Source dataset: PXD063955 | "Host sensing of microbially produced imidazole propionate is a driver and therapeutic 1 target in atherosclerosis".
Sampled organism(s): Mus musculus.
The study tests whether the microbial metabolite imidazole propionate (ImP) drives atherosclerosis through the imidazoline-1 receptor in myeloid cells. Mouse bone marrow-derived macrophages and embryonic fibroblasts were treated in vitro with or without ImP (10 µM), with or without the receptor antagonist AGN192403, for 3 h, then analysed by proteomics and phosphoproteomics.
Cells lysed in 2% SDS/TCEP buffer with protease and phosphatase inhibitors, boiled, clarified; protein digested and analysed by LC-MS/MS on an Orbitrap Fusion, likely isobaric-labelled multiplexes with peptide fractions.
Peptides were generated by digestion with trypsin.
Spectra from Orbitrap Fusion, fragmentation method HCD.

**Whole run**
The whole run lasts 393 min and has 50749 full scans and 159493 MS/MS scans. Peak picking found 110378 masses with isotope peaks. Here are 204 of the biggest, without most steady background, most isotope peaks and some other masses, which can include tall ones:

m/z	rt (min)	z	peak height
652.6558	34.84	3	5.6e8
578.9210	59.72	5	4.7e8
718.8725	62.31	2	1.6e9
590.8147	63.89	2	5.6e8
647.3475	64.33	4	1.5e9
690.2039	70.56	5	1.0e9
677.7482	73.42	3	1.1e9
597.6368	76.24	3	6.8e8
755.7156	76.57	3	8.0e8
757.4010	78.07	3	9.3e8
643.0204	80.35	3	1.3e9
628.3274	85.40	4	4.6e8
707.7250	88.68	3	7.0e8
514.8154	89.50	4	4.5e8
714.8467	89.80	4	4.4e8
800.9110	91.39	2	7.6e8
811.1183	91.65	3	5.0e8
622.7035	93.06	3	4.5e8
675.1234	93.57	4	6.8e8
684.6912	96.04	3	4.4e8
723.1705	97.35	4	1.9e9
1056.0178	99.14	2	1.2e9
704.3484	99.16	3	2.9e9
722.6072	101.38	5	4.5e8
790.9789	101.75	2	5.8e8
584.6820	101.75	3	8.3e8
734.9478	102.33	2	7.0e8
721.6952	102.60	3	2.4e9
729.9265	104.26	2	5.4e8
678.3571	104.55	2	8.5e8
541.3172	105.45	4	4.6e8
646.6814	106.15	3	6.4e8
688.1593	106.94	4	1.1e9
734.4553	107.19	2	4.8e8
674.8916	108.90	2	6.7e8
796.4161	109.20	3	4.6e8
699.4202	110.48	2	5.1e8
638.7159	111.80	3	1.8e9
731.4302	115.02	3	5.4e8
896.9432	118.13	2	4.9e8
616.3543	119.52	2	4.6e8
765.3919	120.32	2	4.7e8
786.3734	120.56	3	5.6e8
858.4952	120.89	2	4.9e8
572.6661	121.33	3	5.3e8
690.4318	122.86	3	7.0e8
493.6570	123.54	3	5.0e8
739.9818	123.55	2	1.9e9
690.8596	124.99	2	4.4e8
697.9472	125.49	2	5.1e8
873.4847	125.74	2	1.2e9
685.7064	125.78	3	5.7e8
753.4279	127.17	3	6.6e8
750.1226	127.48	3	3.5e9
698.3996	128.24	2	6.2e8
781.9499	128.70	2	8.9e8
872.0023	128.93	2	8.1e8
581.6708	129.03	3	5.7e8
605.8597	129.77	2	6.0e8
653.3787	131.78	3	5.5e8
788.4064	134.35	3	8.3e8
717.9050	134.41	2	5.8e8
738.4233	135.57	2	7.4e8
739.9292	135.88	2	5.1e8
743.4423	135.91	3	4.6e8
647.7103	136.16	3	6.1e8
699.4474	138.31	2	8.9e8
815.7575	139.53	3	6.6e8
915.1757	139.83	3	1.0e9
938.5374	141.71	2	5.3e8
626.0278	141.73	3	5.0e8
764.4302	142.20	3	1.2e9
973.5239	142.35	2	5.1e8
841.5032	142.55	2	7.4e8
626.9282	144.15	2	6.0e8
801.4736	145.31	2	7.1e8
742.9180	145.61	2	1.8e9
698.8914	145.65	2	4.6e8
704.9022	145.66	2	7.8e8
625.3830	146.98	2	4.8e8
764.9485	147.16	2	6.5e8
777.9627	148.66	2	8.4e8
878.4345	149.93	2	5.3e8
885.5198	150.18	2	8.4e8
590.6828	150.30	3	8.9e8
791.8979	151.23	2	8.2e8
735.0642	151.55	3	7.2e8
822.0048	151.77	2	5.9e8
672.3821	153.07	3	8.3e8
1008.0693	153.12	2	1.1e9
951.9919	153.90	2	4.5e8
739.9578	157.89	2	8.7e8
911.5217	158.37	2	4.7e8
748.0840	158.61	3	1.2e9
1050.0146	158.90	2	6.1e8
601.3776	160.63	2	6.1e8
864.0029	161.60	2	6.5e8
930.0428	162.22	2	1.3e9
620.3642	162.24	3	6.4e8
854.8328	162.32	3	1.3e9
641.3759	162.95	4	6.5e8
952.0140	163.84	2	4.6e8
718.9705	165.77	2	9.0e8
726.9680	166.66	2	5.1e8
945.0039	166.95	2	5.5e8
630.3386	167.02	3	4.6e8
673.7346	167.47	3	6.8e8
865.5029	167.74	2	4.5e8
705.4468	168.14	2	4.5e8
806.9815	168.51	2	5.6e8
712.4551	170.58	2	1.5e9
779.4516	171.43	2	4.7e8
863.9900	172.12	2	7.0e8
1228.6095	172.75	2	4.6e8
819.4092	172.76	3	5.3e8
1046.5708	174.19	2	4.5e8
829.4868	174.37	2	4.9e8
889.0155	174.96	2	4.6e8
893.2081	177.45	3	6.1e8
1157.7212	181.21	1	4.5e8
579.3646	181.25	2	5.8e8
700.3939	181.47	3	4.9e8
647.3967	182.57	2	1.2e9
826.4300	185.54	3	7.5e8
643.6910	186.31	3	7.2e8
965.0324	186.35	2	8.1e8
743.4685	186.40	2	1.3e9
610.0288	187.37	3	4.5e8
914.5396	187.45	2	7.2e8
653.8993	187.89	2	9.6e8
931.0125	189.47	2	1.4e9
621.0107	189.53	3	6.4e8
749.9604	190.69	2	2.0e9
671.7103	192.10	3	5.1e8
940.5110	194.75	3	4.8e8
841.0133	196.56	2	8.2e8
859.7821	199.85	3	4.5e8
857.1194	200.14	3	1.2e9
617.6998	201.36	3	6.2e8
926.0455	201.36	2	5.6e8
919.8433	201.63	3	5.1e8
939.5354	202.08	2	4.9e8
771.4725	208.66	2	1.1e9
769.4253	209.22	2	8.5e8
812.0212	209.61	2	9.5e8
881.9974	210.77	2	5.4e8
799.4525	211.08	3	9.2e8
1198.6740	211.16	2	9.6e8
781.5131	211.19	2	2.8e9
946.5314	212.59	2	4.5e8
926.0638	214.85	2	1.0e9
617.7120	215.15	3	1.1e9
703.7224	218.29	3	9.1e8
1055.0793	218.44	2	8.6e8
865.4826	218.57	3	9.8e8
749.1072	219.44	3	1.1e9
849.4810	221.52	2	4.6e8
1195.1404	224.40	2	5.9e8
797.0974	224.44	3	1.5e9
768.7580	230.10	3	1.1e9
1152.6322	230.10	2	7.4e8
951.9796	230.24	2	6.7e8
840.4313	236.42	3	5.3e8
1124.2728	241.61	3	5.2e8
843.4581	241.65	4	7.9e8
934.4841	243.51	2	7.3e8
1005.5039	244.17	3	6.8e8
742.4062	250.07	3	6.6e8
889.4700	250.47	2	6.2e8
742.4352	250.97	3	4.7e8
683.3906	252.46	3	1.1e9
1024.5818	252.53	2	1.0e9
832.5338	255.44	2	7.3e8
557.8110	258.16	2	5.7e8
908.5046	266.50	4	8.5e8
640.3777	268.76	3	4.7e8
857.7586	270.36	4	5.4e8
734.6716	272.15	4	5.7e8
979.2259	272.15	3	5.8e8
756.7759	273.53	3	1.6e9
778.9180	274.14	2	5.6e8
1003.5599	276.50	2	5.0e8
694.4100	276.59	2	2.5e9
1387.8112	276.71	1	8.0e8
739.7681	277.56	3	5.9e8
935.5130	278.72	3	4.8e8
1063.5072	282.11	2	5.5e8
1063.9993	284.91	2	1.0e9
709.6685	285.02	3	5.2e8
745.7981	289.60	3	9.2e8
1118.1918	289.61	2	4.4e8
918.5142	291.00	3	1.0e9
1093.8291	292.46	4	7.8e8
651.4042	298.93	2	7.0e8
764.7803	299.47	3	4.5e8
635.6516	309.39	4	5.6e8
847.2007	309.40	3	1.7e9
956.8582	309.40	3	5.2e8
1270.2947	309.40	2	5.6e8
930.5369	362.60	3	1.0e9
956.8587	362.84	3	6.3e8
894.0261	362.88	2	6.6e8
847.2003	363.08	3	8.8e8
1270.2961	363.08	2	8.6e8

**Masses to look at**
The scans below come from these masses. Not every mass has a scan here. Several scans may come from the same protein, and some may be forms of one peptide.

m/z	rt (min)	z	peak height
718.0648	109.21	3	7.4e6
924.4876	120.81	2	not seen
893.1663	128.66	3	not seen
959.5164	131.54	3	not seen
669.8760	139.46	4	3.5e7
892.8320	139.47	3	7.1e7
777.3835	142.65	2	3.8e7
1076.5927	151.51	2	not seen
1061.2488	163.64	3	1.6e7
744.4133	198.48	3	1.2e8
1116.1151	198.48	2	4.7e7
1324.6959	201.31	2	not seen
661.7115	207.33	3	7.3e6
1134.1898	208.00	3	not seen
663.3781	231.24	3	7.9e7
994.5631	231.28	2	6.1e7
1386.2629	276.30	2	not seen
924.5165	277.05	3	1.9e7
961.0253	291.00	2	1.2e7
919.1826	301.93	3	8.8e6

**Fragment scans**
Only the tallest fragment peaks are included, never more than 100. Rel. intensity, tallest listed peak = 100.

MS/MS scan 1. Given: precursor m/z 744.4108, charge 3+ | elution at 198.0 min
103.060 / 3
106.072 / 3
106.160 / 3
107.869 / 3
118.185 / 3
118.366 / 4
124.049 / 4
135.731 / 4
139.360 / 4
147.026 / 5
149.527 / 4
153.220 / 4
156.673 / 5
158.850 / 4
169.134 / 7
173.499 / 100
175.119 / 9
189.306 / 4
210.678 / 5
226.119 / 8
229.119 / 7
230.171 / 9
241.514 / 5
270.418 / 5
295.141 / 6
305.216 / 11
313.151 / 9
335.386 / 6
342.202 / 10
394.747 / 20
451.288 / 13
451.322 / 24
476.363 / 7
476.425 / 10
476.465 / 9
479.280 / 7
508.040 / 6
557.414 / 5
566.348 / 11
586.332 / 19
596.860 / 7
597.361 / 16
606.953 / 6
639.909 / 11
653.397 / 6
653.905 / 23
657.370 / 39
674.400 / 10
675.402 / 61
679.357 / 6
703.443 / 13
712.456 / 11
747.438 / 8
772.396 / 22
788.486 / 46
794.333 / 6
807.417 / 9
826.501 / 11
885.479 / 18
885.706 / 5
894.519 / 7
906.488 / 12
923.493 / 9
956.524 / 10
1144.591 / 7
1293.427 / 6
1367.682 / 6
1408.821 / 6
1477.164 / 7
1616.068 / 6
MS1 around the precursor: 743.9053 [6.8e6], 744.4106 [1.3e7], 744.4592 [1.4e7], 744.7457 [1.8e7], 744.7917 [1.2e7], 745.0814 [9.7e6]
Assignments:
175.119,y1
586.332,y5
657.370,y6
772.396,y7
885.479,y8
956.524,y9
1144.591,y11
479.280,b2
675.402,b4
788.486,b5
451.288,a2
342.202,internal IID
305.216,whole tag
Putative peptide: (tmtpro)-SSPVIIDASTAIDAPSNLR
Confidence: 0.99
Protein: Fibronectin (Fn1, P11276)

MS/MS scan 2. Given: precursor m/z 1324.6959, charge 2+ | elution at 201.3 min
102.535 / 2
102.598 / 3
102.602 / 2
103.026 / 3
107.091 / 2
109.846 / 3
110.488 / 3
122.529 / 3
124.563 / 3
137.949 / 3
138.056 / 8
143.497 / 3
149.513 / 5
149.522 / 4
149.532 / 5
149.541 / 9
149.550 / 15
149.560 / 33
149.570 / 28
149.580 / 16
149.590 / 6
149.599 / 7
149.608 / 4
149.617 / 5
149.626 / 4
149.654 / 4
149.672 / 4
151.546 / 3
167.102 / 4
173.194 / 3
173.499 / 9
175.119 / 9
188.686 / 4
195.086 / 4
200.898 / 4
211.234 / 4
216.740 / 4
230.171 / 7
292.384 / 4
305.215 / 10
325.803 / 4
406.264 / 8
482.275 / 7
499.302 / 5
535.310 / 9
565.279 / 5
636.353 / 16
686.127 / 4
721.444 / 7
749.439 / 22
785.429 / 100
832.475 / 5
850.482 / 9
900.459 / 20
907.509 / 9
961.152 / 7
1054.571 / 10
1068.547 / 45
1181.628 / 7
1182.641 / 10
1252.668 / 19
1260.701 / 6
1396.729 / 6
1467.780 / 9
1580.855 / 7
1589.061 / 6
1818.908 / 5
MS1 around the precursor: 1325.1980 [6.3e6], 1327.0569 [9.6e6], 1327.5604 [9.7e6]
Assignments:
175.119,y1
499.302,y4
785.429,y7
900.459,y8
1068.547,y10
1181.628,y11
1252.668,y12
406.264,b1
535.310,b2
636.353,b3
749.439,b4
850.482,b5
907.509,b6
1054.571,b7
1182.641,b8
1396.729,b10
1467.780,b11
1580.855,b12
482.275,y4-NH3
832.475,b5-H2O
721.444,a4
305.215,whole tag
Putative peptide: (tmtpro)-TETITGFQVDAIPAN(deam)GQTPVQR
Confidence: 0.99
Protein: Fibronectin (Fn1, P11276)

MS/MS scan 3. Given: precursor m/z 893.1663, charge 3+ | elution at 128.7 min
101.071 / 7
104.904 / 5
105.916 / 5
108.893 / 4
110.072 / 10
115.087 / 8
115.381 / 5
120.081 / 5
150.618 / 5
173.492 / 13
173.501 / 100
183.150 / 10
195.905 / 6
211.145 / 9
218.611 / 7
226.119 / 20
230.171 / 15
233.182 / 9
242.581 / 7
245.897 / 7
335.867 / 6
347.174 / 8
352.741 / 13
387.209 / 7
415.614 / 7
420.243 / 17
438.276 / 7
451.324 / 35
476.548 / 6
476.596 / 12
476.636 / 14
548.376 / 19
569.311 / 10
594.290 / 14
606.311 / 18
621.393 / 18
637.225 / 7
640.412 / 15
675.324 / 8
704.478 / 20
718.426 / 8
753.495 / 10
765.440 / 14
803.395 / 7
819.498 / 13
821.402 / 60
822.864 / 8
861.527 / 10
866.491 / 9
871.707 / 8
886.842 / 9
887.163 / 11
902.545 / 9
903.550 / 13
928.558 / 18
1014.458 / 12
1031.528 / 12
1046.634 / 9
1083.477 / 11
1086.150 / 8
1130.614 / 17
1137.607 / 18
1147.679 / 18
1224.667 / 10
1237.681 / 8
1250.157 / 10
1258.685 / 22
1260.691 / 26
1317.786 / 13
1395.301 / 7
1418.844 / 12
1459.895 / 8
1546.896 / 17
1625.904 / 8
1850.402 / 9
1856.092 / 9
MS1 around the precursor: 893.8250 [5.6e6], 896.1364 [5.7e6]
Assignments:
451.324,y1
548.376,y2
704.478,y3
352.741,y3++
819.498,y4
1046.634,y6
1147.679,y7
1317.786,y9
1418.844,y10
1546.896,y11
1856.092,y14
928.558,y14++
420.243,b1
606.311,b3
821.402,b5
1031.528,b7
1130.614,b8
1258.685,b9
765.440,y11-NH3++
675.324,b4-H2O
803.395,b5-H2O
886.842,prec-H2O+++
887.163,prec-NH3+++
438.276,internal QPLV
101.071,imm Q
Putative peptide: (tmtpro)-N(deam)GESQPLVQTAVTNIDRPK(tmtpro) isolated at M+1
Confidence: 0.90
Protein: Fibronectin (Fn1, P11276)

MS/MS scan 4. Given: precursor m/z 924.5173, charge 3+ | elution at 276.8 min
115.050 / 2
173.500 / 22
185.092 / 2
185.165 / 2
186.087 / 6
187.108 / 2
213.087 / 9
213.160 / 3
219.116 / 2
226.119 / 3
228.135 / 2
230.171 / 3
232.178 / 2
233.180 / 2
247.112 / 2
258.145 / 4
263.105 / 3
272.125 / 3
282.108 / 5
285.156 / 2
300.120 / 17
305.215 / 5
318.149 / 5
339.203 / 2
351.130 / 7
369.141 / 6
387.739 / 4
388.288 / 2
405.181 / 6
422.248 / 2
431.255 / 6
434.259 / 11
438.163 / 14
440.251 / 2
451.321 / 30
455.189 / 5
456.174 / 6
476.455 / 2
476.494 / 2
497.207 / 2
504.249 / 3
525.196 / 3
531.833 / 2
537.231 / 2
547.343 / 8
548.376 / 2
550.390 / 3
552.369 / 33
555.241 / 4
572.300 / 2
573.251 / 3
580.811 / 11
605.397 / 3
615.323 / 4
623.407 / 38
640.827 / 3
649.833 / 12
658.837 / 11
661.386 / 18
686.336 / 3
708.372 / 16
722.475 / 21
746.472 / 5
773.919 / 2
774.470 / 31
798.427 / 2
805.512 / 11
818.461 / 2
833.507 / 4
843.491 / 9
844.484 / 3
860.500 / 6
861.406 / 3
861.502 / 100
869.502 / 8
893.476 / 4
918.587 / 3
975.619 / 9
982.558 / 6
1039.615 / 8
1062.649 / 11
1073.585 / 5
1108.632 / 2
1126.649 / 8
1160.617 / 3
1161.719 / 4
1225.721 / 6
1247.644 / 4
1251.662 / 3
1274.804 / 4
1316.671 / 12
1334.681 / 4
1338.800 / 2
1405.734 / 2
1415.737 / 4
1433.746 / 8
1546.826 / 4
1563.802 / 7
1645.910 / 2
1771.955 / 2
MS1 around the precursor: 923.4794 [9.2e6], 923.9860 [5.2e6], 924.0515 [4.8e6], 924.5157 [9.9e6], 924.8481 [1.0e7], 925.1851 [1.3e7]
Assignments:
451.321,y1
552.369,y2
623.407,y3
722.475,y4
1039.615,y7
1126.649,y8
1225.721,y9
1338.800,y10
434.259,b1
547.343,b2
661.386,b3
774.470,b4
861.502,b5
1073.585,b7
1160.617,b8
1247.644,b9
1334.681,b10
1433.746,b11
1546.826,b12
1645.910,b13
605.397,y3-H2O
805.512,y5-CH4SO
975.619,y7-CH4SO
1062.649,y8-CH4SO
1108.632,y8-H2O
1161.719,y9-CH4SO
1274.804,y10-CH4SO
843.491,b5-H2O
844.484,b5-NH3
1316.671,b10-H2O
1415.737,b11-H2O
1771.955,b15-H2O
746.472,a4
833.507,a5
185.092,internal SP
185.165,internal VI-CO
187.108,internal SV
213.087,internal PD
213.160,internal VI
219.116,internal M(ox)V-CO
228.135,internal IN
247.112,internal M(ox)V
258.145,internal SGL
282.108,internal SPD-H2O
300.120,internal SPD
318.149,internal GLM(ox)
405.181,internal SGLM(ox)
573.251,internal PDSSSV
305.215,whole tag
Putative peptide: (tmtpro)-EINLSPDSSSVIVSGLM(ox)VATK(tmtpro)
Confidence: 0.99
Protein: Fibronectin (Fn1, P11276)

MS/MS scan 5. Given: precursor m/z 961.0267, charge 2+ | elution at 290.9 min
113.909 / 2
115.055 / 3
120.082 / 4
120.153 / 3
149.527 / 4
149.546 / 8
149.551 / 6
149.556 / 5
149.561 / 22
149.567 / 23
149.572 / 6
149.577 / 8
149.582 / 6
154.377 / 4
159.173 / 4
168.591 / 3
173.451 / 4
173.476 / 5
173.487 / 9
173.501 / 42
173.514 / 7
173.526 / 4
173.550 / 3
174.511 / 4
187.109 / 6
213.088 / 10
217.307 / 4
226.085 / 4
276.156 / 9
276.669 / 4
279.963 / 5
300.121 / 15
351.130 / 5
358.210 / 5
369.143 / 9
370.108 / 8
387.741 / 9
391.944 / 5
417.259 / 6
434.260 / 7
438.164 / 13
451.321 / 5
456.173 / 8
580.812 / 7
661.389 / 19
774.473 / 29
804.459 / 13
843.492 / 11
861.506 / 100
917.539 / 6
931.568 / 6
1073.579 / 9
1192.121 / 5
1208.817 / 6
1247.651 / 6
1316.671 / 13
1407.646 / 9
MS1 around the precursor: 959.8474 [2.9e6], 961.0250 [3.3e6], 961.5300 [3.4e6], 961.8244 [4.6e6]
Relative to scan 4, the neutral mass is about 850.49 Da lighter. Shared peaks include that scan's b1, b3, b4, b5, b7 and b9. Shifted by that mass: scan 4's y8 to 276.156 (y3 here).
Assignments:
276.156,y3
434.260,b1
661.389,b3
774.473,b4
861.506,b5
1073.579,b7
1247.651,b9
843.492,b5-H2O
1316.671,b10-H2O
300.121,internal SPD
Putative peptide: (tmtpro)-EINLSPDSSSVIVSGL
Confidence: 0.90
Protein: Fibronectin (Fn1, P11276)

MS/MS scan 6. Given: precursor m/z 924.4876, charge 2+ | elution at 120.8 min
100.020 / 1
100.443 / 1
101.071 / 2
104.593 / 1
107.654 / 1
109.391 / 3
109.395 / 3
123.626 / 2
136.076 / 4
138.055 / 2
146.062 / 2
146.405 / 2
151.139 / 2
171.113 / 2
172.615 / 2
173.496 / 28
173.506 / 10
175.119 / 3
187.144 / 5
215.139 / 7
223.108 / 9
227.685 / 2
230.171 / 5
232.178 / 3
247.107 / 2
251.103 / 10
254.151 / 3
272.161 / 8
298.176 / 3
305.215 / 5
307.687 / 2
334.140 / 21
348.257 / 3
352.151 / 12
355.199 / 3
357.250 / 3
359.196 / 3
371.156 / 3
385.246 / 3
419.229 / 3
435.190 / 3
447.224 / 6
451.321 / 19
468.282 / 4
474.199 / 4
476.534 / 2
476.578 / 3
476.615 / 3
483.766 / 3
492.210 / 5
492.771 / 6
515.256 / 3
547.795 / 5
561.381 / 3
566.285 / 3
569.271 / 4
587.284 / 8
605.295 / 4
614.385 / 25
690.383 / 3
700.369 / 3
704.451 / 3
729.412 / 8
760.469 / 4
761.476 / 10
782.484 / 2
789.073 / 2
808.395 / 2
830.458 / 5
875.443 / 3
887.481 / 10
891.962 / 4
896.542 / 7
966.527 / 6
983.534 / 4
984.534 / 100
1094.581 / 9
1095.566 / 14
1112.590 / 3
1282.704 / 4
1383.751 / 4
Assignments:
451.321,y1
614.385,y2
729.412,y3
830.458,y4
887.481,y5
984.534,y6
1112.590,y7
1282.704,y9
1383.751,y10
251.103,b2
352.151,b3
566.285,b5
966.527,y6-H2O
1094.581,y7-H2O
1095.566,y7-NH3
547.795,y7-H2O++
334.140,b3-H2O
447.224,b4-H2O
605.295,b6-H2O
223.108,a2
171.113,internal GL
187.144,internal TI-CO
215.139,internal TI
254.151,internal ITG-H2O
272.161,internal ITG
371.156,internal PGTD
385.246,internal ITGL
101.071,imm Q
136.076,imm Y
305.215,whole tag
Putative peptide: SYTITGLQPGTDYK(tmtpro)
Confidence: 0.99
Protein: Fibronectin (Fn1, P11276)

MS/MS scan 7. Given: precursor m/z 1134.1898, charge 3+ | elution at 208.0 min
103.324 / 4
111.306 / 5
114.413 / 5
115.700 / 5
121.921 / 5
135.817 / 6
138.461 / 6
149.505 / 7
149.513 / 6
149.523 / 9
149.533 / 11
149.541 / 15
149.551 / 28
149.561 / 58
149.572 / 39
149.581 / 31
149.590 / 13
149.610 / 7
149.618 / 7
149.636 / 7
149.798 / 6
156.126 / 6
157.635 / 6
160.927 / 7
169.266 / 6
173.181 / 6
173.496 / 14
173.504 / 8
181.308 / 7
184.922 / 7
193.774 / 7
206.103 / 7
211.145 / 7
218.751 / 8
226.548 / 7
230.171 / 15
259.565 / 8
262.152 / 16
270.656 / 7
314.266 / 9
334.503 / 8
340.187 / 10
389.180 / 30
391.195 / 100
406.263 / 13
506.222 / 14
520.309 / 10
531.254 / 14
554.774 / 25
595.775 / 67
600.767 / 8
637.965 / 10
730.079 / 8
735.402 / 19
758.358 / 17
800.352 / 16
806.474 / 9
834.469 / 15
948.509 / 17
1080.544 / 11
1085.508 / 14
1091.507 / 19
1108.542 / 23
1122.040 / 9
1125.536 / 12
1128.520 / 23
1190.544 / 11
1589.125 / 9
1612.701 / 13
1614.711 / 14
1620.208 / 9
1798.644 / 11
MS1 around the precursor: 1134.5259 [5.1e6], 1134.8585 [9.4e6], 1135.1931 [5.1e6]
Assignments:
391.195,y3
506.222,y4
389.180,y6++
1190.544,y10
595.775,y10++
758.358,y13++
406.263,b1
520.309,b2
735.402,b4
834.469,b5
948.509,b6
1108.542,b7
1091.507,b7-NH3
806.474,a5
1080.544,a7
1128.520,prec-NH3+++
340.187,internal PIE
Putative peptide: (tmtpro)-TNTNVNC(cam)PIEC(cam)FMPLDVQADRDDSRE
Confidence: 0.90
Protein: Fibronectin (Fn1, P11276)

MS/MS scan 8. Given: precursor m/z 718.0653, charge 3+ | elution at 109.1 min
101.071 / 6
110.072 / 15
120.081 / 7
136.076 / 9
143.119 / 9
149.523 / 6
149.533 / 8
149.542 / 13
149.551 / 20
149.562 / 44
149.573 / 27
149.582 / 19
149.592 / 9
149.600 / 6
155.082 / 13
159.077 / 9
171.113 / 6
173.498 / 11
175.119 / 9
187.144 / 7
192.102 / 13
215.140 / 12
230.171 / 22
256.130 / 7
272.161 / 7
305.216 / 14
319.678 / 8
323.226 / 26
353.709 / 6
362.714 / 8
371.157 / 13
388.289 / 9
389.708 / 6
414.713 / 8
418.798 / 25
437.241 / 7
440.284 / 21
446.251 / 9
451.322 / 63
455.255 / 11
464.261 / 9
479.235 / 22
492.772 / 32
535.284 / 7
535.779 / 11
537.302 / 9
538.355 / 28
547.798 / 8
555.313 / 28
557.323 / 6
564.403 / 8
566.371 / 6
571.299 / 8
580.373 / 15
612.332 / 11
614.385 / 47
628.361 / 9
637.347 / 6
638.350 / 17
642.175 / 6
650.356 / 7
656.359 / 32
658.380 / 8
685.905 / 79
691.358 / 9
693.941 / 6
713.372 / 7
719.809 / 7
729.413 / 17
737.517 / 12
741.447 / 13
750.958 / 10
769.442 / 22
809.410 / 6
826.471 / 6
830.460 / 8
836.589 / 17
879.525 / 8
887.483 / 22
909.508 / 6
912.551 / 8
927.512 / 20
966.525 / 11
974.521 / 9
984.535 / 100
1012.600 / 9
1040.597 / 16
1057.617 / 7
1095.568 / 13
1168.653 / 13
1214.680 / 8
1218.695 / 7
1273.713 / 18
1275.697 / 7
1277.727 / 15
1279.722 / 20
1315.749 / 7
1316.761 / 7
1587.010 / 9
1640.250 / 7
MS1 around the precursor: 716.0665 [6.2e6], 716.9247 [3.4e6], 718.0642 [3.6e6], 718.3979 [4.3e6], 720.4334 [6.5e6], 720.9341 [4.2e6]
Against scan 6, the neutral mass is about 304.21 Da heavier. Recurring here: that scan's y1, y2, y3, y4, y5 and y6. Shifted by that mass: that scan's b2 to 555.313, b3 to 656.359.
Assignments:
451.322,y1
614.385,y2
729.413,y3
830.460,y4
887.483,y5
984.535,y6
492.772,y6++
555.313,b2
656.359,b3
769.442,b4
927.512,b6
1040.597,b7
1168.653,b8
966.525,y6-H2O
1095.568,y7-NH3
547.798,y7-H2O++
537.302,b2-H2O
638.350,b3-H2O
909.508,b6-H2O
628.361,a3
741.447,a4
1012.600,a7
256.130,internal PGT
272.161,internal ITG
371.157,internal PGTD
101.071,imm Q
136.076,imm Y
305.216,whole tag
Putative peptide: (tmtpro)-SYTITGLQPGTDYK(tmtpro)
Confidence: 0.99
Protein: Fibronectin (Fn1, P11276)

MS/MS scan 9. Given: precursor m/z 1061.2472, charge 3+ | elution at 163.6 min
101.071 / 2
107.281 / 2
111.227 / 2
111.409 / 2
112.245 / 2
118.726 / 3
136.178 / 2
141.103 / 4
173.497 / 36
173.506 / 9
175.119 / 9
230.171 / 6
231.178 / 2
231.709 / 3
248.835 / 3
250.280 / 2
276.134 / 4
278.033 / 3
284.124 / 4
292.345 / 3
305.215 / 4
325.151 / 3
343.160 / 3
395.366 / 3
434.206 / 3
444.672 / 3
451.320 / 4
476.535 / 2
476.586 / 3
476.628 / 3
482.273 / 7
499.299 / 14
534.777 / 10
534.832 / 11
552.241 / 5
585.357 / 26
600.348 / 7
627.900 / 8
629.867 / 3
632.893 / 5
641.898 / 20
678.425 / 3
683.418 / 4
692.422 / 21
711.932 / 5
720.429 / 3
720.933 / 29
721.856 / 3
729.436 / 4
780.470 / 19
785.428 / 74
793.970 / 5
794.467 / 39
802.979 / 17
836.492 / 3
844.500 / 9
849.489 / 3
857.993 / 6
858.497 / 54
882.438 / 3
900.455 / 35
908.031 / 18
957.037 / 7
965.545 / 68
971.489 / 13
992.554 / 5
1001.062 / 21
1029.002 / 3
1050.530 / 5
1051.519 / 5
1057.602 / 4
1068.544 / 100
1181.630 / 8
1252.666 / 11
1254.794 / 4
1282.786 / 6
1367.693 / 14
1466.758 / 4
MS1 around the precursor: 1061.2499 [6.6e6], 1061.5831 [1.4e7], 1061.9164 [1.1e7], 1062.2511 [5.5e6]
Against scan 2, this peptide measures about 533.34 Da heavier. Shared peaks include that scan's y1, y4, y7, y8, y10, y11 and y12. Moved by the same mass: scan 2's b4 to 1282.786 (b6 here).
Assignments:
175.119,y1
499.299,y4
600.348,y5
785.428,y7
900.455,y8
971.489,y9
1068.544,y10
534.777,y10++
1181.630,y11
1252.666,y12
1367.693,y13
1466.758,y14
534.832,b4++
585.357,b5++
1282.786,b6
641.898,b6++
692.422,b7++
720.933,b8++
794.467,b9++
858.497,b10++
908.031,b11++
965.545,b12++
1001.062,b13++
1057.602,b14++
482.273,y4-NH3
882.438,y8-H2O
1050.530,y10-H2O
1051.519,y10-NH3
632.893,b6-H2O++
683.418,b7-H2O++
711.932,b8-H2O++
849.489,b10-H2O++
957.037,b12-NH3++
992.554,b13-NH3++
1254.794,a6
276.134,internal FQ
284.124,internal PAN(deam)
343.160,internal QVD
434.206,internal TGFQ
101.071,imm Q
305.215,whole tag
Putative peptide: (tmtpro)-TK(tmtpro)TETITGFQVDAIPAN(deam)GQTPVQR
Confidence: 0.98
Protein: Fibronectin (Fn1, P11276)

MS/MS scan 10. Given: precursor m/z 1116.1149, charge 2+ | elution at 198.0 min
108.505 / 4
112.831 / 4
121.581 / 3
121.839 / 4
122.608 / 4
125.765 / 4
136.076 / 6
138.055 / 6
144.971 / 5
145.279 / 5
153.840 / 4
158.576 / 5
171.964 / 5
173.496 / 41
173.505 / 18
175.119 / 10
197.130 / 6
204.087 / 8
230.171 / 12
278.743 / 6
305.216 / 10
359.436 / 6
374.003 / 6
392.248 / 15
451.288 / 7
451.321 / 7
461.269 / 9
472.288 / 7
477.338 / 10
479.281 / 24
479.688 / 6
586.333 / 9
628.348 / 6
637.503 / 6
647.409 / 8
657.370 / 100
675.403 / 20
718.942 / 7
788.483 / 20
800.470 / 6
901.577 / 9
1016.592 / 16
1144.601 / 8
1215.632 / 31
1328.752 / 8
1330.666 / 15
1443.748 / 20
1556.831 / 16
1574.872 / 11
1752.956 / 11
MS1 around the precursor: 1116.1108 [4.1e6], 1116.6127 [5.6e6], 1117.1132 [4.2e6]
The same neutral mass as scan 1, at another charge and at about the same time. Shared peaks include scan 1's b2, b4, b5, y1, y5, y6 and y11.
Assignments:
175.119,y1
586.333,y5
657.370,y6
1144.601,y11
1215.632,y12
1330.666,y13
1443.748,y14
1556.831,y15
1752.956,y17
392.248,b1
479.281,b2
675.403,b4
788.483,b5
901.577,b6
1016.592,b7
1574.872,b13
461.269,b2-H2O
1328.752,b11-H2O
451.288,a2
647.409,a4
197.130,internal PV
305.216,whole tag
Putative peptide: (tmtpro)-SSPVIIDASTAIDAPSNLR
Confidence: 0.99
Protein: Fibronectin (Fn1, P11276)

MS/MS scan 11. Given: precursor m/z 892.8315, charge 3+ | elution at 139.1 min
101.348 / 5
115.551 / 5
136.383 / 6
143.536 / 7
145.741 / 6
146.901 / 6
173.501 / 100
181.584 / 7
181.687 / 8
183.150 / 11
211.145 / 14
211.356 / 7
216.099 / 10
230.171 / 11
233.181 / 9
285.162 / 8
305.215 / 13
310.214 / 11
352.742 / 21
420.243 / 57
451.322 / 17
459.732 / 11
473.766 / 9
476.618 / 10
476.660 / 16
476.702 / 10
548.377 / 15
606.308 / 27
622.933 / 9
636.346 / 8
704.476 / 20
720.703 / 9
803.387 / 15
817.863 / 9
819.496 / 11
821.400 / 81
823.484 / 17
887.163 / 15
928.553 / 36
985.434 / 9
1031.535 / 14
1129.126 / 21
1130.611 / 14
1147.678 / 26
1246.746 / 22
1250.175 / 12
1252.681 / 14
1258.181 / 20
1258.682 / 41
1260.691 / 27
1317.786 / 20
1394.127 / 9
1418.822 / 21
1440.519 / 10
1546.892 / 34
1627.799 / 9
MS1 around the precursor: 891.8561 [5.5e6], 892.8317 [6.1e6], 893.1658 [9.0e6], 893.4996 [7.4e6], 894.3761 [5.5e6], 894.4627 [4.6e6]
Assignments:
451.322,y1
548.377,y2
704.476,y3
352.742,y3++
819.496,y4
1147.678,y7
1246.746,y8
1317.786,y9
1418.822,y10
1546.892,y11
823.484,y12++
928.553,y14++
1129.126,y18++
420.243,b1
606.308,b3
821.400,b5
1031.535,b7
1130.611,b8
803.387,b5-H2O
887.163,prec-NH3+++
183.150,internal PL-CO
211.145,internal PL
216.099,internal SQ
310.214,internal PLV
305.215,whole tag
Putative peptide: (tmtpro)-N(deam)GESQPLVQTAVTNIDRPK(tmtpro)
Confidence: 0.99
Protein: Fibronectin (Fn1, P11276)

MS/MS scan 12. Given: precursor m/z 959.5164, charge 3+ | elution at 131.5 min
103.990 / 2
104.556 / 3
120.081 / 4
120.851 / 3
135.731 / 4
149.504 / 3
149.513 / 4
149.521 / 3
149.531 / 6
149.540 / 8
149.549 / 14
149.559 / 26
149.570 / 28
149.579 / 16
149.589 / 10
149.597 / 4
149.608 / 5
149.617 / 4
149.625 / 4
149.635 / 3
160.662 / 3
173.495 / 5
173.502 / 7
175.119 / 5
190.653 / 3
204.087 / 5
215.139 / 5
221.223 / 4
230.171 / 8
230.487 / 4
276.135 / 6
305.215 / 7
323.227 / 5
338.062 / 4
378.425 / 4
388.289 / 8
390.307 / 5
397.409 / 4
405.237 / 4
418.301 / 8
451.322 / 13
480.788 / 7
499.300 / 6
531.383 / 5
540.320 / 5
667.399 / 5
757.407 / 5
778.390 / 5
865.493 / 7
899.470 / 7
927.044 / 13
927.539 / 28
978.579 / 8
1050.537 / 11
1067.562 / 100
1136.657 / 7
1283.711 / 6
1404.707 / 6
Assignments:
175.119,y1
499.300,y4
899.470,y8
1067.562,y10
865.493,b5
978.579,b6
540.320,b7++
1136.657,b8
1283.711,b9
1050.537,y10-NH3
480.788,b6-H2O++
120.081,imm F
305.215,whole tag
Putative peptide: TK(tmtpro)TETITGFQVDAIPANGQTPVQR
Confidence: 0.90
Protein: Fibronectin (Fn1, P11276)

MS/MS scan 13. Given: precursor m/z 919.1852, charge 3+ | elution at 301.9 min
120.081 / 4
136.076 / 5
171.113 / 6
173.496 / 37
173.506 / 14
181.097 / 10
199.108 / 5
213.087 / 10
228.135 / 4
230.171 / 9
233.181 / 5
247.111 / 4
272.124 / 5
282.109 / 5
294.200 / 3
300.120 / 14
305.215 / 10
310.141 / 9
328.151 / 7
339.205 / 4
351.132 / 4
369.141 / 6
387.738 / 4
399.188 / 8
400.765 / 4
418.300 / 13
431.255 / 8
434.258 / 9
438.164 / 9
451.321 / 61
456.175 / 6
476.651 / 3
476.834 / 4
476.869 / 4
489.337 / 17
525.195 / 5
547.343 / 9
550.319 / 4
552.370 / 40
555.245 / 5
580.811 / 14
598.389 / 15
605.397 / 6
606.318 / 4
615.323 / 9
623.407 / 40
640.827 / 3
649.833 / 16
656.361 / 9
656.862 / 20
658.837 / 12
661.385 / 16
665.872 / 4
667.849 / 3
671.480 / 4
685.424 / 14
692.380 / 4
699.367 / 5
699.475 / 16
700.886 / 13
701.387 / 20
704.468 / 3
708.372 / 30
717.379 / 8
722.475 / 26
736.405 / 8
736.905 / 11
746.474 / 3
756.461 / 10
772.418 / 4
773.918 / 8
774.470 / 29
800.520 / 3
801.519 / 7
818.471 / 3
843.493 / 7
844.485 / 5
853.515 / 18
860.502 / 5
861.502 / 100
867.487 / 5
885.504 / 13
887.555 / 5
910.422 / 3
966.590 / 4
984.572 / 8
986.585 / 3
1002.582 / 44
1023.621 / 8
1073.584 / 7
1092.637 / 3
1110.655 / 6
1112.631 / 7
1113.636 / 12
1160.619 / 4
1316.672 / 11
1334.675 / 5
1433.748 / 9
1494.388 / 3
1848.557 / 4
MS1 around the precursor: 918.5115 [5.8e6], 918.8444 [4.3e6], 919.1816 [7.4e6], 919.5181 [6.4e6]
Compared with scan 4, this peptide measures about 16.00 Da lighter. Recurring here: that scan's b7, b8, b10, b11, y1, y2, y3 and y4. Moved by the same mass: that scan's y7 to 1023.621, y8 to 1110.655.
Assignments:
451.321,y1
552.370,y2
623.407,y3
722.475,y4
853.515,y5
1023.621,y7
1110.655,y8
434.258,b1
547.343,b2
661.385,b3
774.470,b4
861.502,b5
1073.584,b7
1160.619,b8
1334.675,b10
1433.748,b11
605.397,y3-H2O
704.468,y4-H2O
1092.637,y8-H2O
756.461,b4-H2O
843.493,b5-H2O
1316.672,b10-H2O
746.474,a4
282.109,internal SPD-H2O
300.120,internal SPD
305.215,whole tag
Putative peptide: (tmtpro)-EINLSPDSSSVIVSGLMVATK(tmtpro)
Confidence: 0.99
Protein: Fibronectin (Fn1, P11276)
Probably co-isolated: (tmtpro)-LAPITSDPTEAAAVGAVEASFK(tmtpro) (3+), giving b2 489.337, y2 598.389, y3 685.424, b4 699.475, b5 800.520, y5 885.504, b6 887.555, y6 984.572, b7 1002.582, y8 1112.631

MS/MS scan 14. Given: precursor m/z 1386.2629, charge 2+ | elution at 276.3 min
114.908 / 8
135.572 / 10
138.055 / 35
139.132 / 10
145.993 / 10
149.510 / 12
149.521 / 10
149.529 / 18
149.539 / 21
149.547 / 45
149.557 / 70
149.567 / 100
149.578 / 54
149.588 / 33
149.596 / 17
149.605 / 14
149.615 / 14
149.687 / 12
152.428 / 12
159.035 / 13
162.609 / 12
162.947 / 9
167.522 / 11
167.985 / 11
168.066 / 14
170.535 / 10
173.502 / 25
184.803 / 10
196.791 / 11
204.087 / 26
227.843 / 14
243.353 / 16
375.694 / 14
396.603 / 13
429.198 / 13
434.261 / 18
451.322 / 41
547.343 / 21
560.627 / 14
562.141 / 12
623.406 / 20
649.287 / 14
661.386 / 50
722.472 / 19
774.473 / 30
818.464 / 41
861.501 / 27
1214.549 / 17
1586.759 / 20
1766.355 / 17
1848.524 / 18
Same neutral mass as scan 4, at another charge. The peaks in common include scan 4's b1, b2, b3, b4, b5, y1, y3 and y4.
Assignments:
451.322,y1
623.406,y3
722.472,y4
434.261,b1
547.343,b2
661.386,b3
774.473,b4
861.501,b5
Putative peptide: (tmtpro)-EINLSPDSSSVIVSGLM(ox)VATK(tmtpro)
Confidence: 0.90
Protein: Fibronectin (Fn1, P11276)

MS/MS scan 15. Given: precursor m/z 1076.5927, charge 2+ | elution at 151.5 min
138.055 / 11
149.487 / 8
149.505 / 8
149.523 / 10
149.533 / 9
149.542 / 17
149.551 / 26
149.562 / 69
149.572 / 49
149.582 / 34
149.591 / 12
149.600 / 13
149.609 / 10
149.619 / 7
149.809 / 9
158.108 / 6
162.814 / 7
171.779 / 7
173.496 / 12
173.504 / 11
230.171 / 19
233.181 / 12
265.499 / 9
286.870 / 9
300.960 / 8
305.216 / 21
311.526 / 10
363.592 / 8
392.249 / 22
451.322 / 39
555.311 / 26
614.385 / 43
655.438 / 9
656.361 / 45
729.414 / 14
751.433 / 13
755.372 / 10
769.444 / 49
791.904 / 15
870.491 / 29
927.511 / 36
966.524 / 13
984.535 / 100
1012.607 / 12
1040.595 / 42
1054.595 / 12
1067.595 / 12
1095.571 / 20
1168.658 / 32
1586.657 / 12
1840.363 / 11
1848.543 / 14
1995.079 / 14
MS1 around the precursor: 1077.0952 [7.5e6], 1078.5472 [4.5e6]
The same neutral mass as scan 8, in a different charge state, but 42 min later. Shared peaks include scan 8's b4, b6, b7, b8, y1, y2, y3 and y6.
Assignments:
451.322,y1
614.385,y2
729.414,y3
984.535,y6
392.249,b1
555.311,b2
656.361,b3
769.444,b4
870.491,b5
927.511,b6
1040.595,b7
1168.658,b8
966.524,y6-H2O
1095.571,y7-NH3
751.433,b4-H2O
1012.607,a7
1067.595,prec-H2O++
305.216,whole tag
Putative peptide: (tmtpro)-SYTITGLQPGTDYK(tmtpro)
Confidence: 0.99
Protein: Fibronectin (Fn1, P11276)

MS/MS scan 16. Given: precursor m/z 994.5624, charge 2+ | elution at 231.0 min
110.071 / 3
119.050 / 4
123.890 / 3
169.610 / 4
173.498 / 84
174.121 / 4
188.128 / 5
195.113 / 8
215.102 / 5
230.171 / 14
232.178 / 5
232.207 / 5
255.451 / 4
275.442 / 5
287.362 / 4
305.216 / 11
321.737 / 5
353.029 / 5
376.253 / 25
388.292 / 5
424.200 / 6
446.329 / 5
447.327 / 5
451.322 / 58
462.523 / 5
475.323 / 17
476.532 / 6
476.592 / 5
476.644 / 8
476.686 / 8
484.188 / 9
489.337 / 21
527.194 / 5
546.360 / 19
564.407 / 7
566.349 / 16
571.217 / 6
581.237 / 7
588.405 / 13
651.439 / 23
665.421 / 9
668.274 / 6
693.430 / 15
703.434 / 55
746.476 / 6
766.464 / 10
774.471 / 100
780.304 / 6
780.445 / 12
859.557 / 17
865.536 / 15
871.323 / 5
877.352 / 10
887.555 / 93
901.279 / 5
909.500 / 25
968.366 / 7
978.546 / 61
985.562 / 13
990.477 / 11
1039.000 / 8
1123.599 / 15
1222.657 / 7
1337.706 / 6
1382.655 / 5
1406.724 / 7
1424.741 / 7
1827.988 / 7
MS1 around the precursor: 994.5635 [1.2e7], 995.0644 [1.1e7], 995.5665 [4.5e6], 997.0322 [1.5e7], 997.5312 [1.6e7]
Assignments:
451.322,y1
564.407,y2
651.439,y3
766.464,y4
865.536,y5
475.323,b2
546.360,b3
693.430,b4
909.500,b6
1123.599,b8
1222.657,b9
1337.706,b10
1424.741,b11
1406.724,b11-H2O
447.327,a2
985.562,prec-H2O++
305.216,whole tag
Putative peptide: (tmtpro)-GLAFTDVDVDSIK(tmtpro)
Confidence: 0.99
Protein: Fibronectin (Fn1, P11276)

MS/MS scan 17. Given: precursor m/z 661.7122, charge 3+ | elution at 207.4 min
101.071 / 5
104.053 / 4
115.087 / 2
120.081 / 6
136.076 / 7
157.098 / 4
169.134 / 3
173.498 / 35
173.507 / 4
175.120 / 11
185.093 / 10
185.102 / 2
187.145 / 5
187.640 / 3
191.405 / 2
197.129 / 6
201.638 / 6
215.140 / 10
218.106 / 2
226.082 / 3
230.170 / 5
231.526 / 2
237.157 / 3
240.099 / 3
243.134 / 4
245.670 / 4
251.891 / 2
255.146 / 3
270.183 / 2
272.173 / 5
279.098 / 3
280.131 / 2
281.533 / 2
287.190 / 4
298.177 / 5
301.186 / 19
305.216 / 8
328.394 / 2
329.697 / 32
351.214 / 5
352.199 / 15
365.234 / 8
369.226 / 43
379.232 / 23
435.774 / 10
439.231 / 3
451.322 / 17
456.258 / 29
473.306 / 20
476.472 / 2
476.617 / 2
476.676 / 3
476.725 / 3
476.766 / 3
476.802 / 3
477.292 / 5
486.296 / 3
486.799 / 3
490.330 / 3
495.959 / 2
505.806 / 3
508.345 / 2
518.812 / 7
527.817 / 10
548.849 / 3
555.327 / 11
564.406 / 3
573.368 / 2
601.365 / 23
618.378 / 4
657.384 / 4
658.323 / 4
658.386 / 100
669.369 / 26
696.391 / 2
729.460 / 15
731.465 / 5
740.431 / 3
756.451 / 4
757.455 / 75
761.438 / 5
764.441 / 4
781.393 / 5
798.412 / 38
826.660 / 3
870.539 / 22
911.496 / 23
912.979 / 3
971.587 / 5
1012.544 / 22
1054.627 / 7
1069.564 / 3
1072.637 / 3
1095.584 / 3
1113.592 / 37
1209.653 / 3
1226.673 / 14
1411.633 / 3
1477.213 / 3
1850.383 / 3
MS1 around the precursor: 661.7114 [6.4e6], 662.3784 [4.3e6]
Assignments:
175.120,y1
272.173,y2
369.226,y3
456.258,y4
555.327,y5
669.369,y6
798.412,y7
911.496,y8
1012.544,y9
1113.592,y10
1226.673,y11
473.306,b2
601.365,b3
658.386,b4
757.455,b5
870.539,b6
971.587,b7
1072.637,b8
255.146,y2-NH3
351.214,y3-H2O
352.199,y3-NH3
439.231,y4-NH3
781.393,y7-NH3
1095.584,y10-H2O
1209.653,y11-NH3
740.431,b5-NH3
1054.627,b8-H2O
573.368,a3
729.460,a5
157.098,internal GV
185.093,internal SP
187.145,internal IT-CO
197.129,internal IT-H2O
215.140,internal IT
243.134,internal LE
270.183,internal GVI
101.071,imm Q
305.216,whole tag
Putative peptide: (tmtpro)-PAQGVITTLENVSPPR
Confidence: 0.99
Protein: Fibronectin (Fn1, P11276)

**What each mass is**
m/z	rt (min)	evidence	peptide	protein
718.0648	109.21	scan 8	(tmtpro)-SYTITGLQPGTDYK(tmtpro)	Fn1
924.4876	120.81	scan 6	SYTITGLQPGTDYK(tmtpro)	Fn1
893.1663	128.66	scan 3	(tmtpro)-N(deam)GESQPLVQTAVTNIDRPK(tmtpro) isolated at M+1	Fn1
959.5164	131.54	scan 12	TK(tmtpro)TETITGFQVDAIPANGQTPVQR	Fn1
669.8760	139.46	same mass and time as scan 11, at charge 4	(tmtpro)-N(deam)GESQPLVQTAVTNIDRPK(tmtpro)	Fn1
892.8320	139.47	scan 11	(tmtpro)-N(deam)GESQPLVQTAVTNIDRPK(tmtpro)	Fn1
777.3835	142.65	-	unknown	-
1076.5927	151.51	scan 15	(tmtpro)-SYTITGLQPGTDYK(tmtpro)	Fn1
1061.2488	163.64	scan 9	(tmtpro)-TK(tmtpro)TETITGFQVDAIPAN(deam)GQTPVQR	Fn1
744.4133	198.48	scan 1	(tmtpro)-SSPVIIDASTAIDAPSNLR	Fn1
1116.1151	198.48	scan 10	(tmtpro)-SSPVIIDASTAIDAPSNLR	Fn1
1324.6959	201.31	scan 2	(tmtpro)-TETITGFQVDAIPAN(deam)GQTPVQR	Fn1
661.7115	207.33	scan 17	(tmtpro)-PAQGVITTLENVSPPR	Fn1
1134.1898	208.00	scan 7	(tmtpro)-TNTNVNC(cam)PIEC(cam)FMPLDVQADRDDSRE	Fn1
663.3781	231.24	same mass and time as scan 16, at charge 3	(tmtpro)-GLAFTDVDVDSIK(tmtpro)	Fn1
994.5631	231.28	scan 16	(tmtpro)-GLAFTDVDVDSIK(tmtpro)	Fn1
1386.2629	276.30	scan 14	(tmtpro)-EINLSPDSSSVIVSGLM(ox)VATK(tmtpro)	Fn1
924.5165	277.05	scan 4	(tmtpro)-EINLSPDSSSVIVSGLM(ox)VATK(tmtpro)	Fn1
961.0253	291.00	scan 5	(tmtpro)-EINLSPDSSSVIVSGL	Fn1
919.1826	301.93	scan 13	(tmtpro)-EINLSPDSSSVIVSGLMVATK(tmtpro)	Fn1

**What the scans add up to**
- Scans 1, 2, 3, 4, 5, 6, 7, 8, 9, 10, 11, 12, 13, 14, 15, 16 and 17: 10 peptides of Fibronectin (Fn1, P11276). These scans cover residues 1708-1739, 1857-1877, 1893-1908, 1926-1949, 1957-1970, 1982-2000 and 2452-2477 of its 2477 residues.